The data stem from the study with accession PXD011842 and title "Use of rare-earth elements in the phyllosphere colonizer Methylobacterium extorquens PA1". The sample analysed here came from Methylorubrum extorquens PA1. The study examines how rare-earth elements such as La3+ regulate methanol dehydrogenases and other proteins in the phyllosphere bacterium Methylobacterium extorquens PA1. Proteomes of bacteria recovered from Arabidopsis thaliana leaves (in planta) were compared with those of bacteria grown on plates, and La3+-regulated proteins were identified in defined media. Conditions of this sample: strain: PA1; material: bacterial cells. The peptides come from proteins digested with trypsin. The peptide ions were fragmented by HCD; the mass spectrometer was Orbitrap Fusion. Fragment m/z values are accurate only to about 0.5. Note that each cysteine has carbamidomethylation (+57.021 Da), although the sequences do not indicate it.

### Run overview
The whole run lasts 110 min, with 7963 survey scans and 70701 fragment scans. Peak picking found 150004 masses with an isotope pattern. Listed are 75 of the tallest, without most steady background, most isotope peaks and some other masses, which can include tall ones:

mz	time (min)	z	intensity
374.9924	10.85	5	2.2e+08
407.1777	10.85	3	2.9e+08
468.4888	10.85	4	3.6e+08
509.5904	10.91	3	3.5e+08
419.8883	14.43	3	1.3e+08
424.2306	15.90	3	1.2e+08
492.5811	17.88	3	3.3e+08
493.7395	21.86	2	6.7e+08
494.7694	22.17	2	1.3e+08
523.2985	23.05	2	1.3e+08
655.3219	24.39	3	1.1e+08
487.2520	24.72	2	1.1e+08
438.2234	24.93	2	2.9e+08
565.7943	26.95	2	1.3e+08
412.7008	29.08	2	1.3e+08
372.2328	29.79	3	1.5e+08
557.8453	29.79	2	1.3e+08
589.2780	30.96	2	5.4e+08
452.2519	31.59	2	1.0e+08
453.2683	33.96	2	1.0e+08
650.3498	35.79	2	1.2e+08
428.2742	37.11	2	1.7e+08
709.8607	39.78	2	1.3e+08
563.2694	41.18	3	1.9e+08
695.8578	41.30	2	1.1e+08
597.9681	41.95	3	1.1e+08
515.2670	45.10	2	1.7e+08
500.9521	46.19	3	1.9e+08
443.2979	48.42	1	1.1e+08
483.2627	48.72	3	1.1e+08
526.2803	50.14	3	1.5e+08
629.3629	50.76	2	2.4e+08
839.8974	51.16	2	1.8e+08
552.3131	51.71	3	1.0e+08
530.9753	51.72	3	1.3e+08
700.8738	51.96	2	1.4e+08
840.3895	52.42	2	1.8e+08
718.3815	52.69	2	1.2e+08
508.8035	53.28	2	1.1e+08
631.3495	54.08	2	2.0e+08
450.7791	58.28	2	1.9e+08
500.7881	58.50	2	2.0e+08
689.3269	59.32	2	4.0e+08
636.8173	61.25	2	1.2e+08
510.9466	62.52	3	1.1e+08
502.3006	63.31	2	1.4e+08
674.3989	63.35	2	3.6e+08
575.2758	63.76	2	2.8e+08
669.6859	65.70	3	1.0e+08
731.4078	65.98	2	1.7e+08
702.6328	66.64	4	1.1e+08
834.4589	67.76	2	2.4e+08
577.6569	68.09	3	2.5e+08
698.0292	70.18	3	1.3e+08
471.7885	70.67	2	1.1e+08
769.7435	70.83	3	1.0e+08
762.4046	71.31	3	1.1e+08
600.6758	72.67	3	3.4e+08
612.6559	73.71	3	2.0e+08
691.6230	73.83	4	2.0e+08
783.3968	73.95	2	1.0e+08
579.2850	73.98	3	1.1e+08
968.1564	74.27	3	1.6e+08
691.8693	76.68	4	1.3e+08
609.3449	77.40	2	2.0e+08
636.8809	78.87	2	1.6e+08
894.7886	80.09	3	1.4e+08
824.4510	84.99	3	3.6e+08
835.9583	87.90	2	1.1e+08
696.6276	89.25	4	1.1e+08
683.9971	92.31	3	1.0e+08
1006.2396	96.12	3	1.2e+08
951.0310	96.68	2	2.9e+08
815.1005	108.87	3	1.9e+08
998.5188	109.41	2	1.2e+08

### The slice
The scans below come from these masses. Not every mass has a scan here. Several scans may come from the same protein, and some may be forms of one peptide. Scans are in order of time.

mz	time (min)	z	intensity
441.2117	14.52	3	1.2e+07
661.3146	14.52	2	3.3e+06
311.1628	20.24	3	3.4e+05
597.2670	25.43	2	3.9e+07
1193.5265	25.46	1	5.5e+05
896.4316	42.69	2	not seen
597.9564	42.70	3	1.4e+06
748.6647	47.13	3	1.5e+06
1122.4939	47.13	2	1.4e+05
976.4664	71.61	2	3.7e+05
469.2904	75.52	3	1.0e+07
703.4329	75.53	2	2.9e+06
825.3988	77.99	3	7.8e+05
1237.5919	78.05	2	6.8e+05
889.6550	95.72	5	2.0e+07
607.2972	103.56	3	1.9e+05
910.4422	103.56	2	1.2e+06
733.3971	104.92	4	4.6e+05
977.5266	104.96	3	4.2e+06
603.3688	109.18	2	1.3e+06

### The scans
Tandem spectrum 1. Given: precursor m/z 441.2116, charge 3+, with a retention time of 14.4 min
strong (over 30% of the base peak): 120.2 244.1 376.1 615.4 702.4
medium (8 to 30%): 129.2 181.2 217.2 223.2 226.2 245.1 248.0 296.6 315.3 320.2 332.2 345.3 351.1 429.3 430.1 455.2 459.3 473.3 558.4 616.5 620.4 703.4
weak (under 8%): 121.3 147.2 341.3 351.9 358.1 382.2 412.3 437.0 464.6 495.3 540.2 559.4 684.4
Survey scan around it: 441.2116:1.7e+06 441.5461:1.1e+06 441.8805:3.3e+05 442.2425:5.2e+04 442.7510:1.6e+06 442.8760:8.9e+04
Fragment annotation:
120.2: imm. F
129.2: y1-H2O+
147.2: y1+
226.2: y2-H2O+
244.1: y2+
315.3: y3+
345.3: b6-H2O++
351.9: y7++
358.1: b3-H2O+
376.1: b3+
412.3: y4-NH3+
429.3: y4+
430.1: y4+ isotope
455.2: b4-H2O+
473.3: b4+
495.3: b9-H2O++
558.4: y5+
559.4: y5+ isotope
615.4: y6+
616.5: y6+ isotope
620.4: b5+
684.4: y7-H2O+
702.4: y7+
703.4: y7+ isotope
Match: KSCPFSGENAPK [firm]

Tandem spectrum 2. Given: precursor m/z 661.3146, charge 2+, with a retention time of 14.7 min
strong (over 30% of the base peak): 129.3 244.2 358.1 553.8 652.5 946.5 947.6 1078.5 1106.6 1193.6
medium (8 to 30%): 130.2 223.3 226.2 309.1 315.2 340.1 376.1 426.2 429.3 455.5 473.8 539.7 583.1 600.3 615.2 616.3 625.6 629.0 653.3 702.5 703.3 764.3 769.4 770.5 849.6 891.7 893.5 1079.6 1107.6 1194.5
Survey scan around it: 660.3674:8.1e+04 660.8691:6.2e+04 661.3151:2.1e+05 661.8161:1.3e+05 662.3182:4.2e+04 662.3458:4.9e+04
Same neutral mass as scan 1, at another charge and at about the same time. Shared peaks include scan 1's b3+, y2+, y3+, y4+, y6+ and y7+.
Fragment annotation:
129.3: y1-H2O+
226.2: y2-H2O+
244.2: y2+
315.2: y3+
358.1: b3-H2O+
376.1: b3+
429.3: y4+
455.5: b4-H2O+
473.8: y9++
553.8: y10++
615.2: y6+
616.3: y6+ isotope
652.5: precursor-H2O++
702.5: y7+
764.3: b7+
849.6: y8+
893.5: b8+
946.5: y9+
947.6: y9+ isotope
1078.5: b10+
1079.6: b10+ isotope
1106.6: y10+
1107.6: y10+ isotope
1193.6: y11+
1194.5: y11+ isotope
Match: KSCPFSGENAPK [firm]

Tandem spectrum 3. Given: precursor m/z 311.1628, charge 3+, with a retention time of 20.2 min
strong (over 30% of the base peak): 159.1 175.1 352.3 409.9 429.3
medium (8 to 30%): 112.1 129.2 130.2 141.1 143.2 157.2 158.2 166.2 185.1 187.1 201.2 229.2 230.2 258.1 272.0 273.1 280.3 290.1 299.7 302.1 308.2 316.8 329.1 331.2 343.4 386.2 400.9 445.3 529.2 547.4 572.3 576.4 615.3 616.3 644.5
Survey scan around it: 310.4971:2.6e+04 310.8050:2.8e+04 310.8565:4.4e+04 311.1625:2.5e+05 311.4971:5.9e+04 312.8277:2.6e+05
Fragment annotation:
159.1: y3++
175.1: y1+
229.2: y2-NH3+
308.2: b7++
445.3: y5+
615.3: b7+
Match: NAPFGGAAAR [fair]

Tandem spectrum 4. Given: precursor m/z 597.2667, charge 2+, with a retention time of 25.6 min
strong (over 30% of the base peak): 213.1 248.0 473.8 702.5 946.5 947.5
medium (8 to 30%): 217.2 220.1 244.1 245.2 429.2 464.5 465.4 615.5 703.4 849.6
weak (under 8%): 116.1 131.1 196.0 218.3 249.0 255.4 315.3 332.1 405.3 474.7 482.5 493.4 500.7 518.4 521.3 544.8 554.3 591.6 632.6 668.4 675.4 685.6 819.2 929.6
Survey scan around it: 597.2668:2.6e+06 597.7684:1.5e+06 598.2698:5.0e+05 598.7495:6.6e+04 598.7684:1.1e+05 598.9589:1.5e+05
Relative to scan 1, the neutral mass is about 128.09 Da lighter. Shared peaks include that scan's y2+, y3+, y4+, y6+ and y7+. Shifted by that mass: scan 1's b3+ to 248.0 (b2+ here).
Fragment annotation:
220.1: a2+
244.1: y2+
248.0: b2+
315.3: y3+
429.2: y4+
473.8: y9++
615.5: y6+
702.5: y7+
703.4: y7+ isotope
849.6: y8+
929.6: y9-NH3+
946.5: y9+
947.5: y9+ isotope
Match: SCPFSGENAPK [firm]

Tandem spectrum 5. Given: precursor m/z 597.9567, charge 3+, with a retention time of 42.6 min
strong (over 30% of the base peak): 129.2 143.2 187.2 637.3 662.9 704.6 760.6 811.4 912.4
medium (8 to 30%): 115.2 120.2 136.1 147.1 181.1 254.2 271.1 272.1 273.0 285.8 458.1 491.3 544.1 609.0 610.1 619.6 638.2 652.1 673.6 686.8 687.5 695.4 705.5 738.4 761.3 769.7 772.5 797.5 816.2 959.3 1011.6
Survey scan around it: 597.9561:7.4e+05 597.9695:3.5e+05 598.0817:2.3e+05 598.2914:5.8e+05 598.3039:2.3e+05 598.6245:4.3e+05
Fragment annotation:
120.2: imm. F
129.2: y1-H2O+
136.1: imm. Y
147.1: y1+
491.3: a5+
609.0: y10++
637.3: y11++
686.8: y12++
760.6: y13++
772.5: y6+
Match: SGQFVGSDELGNKYYK [good]

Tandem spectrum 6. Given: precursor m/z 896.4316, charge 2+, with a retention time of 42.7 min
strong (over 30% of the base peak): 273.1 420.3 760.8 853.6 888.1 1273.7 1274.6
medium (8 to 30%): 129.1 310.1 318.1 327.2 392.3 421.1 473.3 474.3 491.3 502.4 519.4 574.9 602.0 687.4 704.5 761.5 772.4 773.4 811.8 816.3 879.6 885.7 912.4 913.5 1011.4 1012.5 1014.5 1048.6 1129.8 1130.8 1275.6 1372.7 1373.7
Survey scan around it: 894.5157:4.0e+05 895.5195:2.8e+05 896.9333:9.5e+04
Fragment annotation:
129.1: y1-H2O+
273.1: b3+
310.1: y2+
392.3: a4+
420.3: b4+
473.3: y3+
491.3: a5+
502.4: b5-NH3+
519.4: b5+
760.8: y13++
772.4: y6+
885.7: y7+
1014.5: y8+
1273.7: y11+
1372.7: y12+
Match: SGQFVGSDELGNKYYK [firm]

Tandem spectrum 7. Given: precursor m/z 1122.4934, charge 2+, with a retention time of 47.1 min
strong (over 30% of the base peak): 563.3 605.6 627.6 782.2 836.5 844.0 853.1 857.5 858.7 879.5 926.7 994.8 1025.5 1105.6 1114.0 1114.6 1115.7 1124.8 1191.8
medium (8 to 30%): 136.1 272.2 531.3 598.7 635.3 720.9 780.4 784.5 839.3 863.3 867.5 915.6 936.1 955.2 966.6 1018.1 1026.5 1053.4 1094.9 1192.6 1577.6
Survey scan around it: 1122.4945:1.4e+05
Fragment annotation:
136.1: imm. Y
272.2: y2+
531.3: b4+
563.3: y4+
782.2: b6+
839.3: b7+
857.5: y15++
1053.4: b9+
1114.0: precursor-H2O++
1124.8: b10+
1191.8: y10+
1192.6: y10+ isotope
Match: AWLCHNGDVAPSEEDYQPR [good]

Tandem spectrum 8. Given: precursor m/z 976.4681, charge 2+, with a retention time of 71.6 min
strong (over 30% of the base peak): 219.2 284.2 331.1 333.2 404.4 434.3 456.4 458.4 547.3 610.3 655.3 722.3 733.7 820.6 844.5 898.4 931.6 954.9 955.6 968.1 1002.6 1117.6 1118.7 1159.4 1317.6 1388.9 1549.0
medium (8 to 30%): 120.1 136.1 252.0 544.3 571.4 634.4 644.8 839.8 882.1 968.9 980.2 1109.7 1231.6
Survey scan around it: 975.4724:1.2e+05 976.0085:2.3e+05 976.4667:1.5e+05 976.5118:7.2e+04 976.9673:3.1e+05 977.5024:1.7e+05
Fragment annotation:
219.2: b2+
333.2: b3+ or y2+
404.4: b4+
434.3: y3+
547.3: y4+
722.3: b7+
844.5: y7+
931.6: y8+
1002.6: y9+
1117.6: y10+
1118.7: y10+ isotope
1317.6: y12+
1388.9: y13+
1549.0: y14+
Match: FANACASLDASPAELTWK [firm]

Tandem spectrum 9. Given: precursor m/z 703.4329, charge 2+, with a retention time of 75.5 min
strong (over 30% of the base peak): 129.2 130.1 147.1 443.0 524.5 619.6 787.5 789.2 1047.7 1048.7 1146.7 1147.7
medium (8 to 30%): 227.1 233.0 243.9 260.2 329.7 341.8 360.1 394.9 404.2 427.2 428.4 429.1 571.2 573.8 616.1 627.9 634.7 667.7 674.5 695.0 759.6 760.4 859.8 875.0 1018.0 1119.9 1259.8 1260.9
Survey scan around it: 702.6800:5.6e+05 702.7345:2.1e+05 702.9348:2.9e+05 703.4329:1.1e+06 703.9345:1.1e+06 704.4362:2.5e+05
Fragment annotation:
129.2: y1-H2O+
147.1: y1+
227.1: b2-NH3+
260.2: y2+
443.0: b8++
524.5: b9++
619.6: y5+
674.5: b6+
759.6: a7+
787.5: b7+
1047.7: b9+
1048.7: b9+ isotope
1146.7: b10+
1147.7: b10+ isotope
1259.8: b11+
1260.9: b11+ isotope
Match: SRFLGLLPYVIK [firm]

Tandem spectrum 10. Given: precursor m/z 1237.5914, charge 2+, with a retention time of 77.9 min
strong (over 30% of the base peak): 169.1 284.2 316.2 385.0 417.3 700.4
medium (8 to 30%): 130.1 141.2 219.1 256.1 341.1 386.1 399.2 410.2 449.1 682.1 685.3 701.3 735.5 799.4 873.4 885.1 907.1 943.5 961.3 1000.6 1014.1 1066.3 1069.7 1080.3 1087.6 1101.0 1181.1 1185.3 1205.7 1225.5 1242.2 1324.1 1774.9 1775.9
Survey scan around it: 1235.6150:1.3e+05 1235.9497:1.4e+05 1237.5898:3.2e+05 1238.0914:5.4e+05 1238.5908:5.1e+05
Fragment annotation:
130.1: y1-H2O+
219.1: y2+
256.1: b3-NH3+
316.2: y3+
399.2: y4-H2O+
417.3: y4+
700.4: y6+
701.3: y6+ isotope
799.4: y7+
1000.6: b9+
1069.7: a10+
1080.3: b20++
1774.9: b17+
1775.9: b17+ isotope
Match: GSQLSWGQRPAATGDYVPWTPAE [good]

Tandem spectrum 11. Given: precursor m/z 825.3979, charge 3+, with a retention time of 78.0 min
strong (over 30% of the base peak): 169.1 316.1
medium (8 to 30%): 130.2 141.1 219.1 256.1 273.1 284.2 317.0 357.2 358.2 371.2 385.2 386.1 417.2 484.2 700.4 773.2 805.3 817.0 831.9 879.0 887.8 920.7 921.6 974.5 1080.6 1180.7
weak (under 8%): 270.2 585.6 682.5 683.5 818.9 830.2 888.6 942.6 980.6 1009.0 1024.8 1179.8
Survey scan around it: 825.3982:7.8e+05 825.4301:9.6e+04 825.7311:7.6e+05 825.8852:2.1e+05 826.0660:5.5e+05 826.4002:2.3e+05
The same neutral mass as scan 10, at another charge and at about the same time. The peaks in common include that scan's y2+, y3+, y4+ and y6+.
Fragment annotation:
219.1: y2+
256.1: b3-NH3+
273.1: b3+
316.1: y3+
417.2: y4+
700.4: y6+
879.0: b17-H2O++
887.8: b17++
Match: GSQLSWGQRPAATGDYVPWTPAE [good]

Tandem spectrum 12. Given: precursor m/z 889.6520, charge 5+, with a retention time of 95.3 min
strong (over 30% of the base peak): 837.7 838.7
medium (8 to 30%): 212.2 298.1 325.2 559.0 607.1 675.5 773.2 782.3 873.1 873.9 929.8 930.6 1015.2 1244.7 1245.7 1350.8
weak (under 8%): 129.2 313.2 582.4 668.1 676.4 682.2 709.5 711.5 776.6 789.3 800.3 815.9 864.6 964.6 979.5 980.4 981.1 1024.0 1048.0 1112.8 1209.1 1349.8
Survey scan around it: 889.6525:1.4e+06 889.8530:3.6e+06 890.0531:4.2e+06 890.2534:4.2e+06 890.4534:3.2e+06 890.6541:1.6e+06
Fragment annotation: nothing assigned
Match: no reliable match

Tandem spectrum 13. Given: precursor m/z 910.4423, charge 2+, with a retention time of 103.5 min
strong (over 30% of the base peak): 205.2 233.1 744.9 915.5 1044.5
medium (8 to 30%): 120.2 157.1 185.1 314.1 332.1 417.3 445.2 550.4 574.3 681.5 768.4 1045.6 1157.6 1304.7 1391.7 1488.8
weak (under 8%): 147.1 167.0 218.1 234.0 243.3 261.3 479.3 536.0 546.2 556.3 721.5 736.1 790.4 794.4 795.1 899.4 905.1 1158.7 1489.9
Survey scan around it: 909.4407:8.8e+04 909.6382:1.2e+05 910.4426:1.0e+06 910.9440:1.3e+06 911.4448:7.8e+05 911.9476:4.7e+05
Fragment annotation:
120.2: imm. F
147.1: y1+
205.2: a2+
218.1: y2+
233.1: b2+
314.1: b3-H2O+
332.1: b3+
479.3: y4+
550.4: y5+
681.5: y6+
736.1: y13-H2O++
744.9: y13++
768.4: y7+
794.4: y14++
915.5: y8+
1044.5: y9+
1045.6: y9+ isotope
1157.6: y10+
1158.7: y10+ isotope
1304.7: y11+
1391.7: y12+
1488.8: y13+
1489.9: y13+ isotope
Match: TMVPSFLEFSMANFAK [firm]

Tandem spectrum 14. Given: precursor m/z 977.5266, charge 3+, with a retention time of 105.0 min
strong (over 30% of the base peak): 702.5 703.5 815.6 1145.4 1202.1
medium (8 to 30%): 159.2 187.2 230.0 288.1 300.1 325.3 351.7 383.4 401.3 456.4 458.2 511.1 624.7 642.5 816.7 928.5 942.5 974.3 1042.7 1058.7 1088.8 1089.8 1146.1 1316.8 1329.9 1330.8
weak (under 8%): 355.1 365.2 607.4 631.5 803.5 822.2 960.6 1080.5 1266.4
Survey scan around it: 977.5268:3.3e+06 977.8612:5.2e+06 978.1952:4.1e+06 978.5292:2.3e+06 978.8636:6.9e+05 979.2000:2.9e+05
Fragment annotation:
159.2: a2+
187.2: b2+
300.1: b3+
351.7: y6++
383.4: b4-H2O+
401.3: b4+
642.5: b6+
702.5: y6+
703.5: y6+ isotope
815.6: y7+
816.7: y7+ isotope
822.2: y15++
928.5: y8+
1042.7: y9+
1058.7: b19++
1088.8: y19++
1145.4: y20++
1202.1: y21++
1329.9: y12+
1330.8: y12+ isotope
Match: SVLTQIIFEQENKAGDDNLLPVAFLR [firm]

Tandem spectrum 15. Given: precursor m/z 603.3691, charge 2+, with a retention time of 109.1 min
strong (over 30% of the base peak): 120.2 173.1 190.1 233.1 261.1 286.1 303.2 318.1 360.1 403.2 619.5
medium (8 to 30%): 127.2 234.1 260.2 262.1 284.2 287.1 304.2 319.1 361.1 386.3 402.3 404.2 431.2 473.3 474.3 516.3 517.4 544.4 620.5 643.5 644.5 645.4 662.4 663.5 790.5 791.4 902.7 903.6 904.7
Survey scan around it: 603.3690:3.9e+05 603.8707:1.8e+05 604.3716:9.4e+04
Fragment annotation: nothing assigned
Match: unidentified

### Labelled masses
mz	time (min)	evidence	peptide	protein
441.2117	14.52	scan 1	KSCPFSGENAPK	rpsR
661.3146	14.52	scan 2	KSCPFSGENAPK	rpsR
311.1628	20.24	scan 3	NAPFGGAAAR (uncertain)	mxaL, if the peptide is right
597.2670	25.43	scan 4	SCPFSGENAPK	rpsR
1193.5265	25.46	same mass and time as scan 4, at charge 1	SCPFSGENAPK	rpsR
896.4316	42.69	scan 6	SGQFVGSDELGNKYYK	NADH:ubiquinone oxidoreductase 17.2 kD subunit (A0A2N9AWF8)
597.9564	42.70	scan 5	SGQFVGSDELGNKYYK	NADH:ubiquinone oxidoreductase 17.2 kD subunit (A0A2N9AWF8)
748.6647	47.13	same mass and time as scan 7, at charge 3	AWLCHNGDVAPSEEDYQPR	NADH:ubiquinone oxidoreductase 17.2 kD subunit (A0A2N9AWF8)
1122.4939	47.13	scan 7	AWLCHNGDVAPSEEDYQPR	NADH:ubiquinone oxidoreductase 17.2 kD subunit (A0A2N9AWF8)
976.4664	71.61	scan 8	FANACASLDASPAELTWK	L-threonine aldolase (A0A1S1P9M7)
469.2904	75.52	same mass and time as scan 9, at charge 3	SRFLGLLPYVIK	rpsR
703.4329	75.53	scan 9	SRFLGLLPYVIK	rpsR
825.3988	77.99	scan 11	GSQLSWGQRPAATGDYVPWTPAE	NADH:ubiquinone oxidoreductase 17.2 kD subunit (A0A2N9AWF8)
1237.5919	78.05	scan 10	GSQLSWGQRPAATGDYVPWTPAE	NADH:ubiquinone oxidoreductase 17.2 kD subunit (A0A2N9AWF8)
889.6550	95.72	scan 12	unlabelled	-
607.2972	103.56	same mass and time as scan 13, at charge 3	TMVPSFLEFSMANFAK	phaR
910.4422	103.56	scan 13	TMVPSFLEFSMANFAK	phaR
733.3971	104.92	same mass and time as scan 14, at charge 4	SVLTQIIFEQENKAGDDNLLPVAFLR	phaR
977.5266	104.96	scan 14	SVLTQIIFEQENKAGDDNLLPVAFLR	phaR
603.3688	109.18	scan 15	unlabelled	-

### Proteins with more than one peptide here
- Scans 1, 2, 4 and 9: 3 peptides of Small ribosomal subunit protein bS18 (rpsR, A9W8G3, Methylorubrum extorquens). These scans cover residues 20-31 and 73-84 of its 84 residues.
- Scans 5, 6, 7, 10 and 11: 3 peptides of NADH:ubiquinone oxidoreductase 17.2 kD subunit (TK0001_5069, A0A2N9AWF8, Methylorubrum extorquens). These scans cover residues 60-75, 109-127 and 148-170 of its 170 residues.
- Scans 13 and 14: 2 peptides of Polyhydroxyalkanoate synthesis repressor PhaR (phaR, A0A1S1P7K9, Methylorubrum extorquens). These scans cover residues 58-83 and 95-110 of its 203 residues.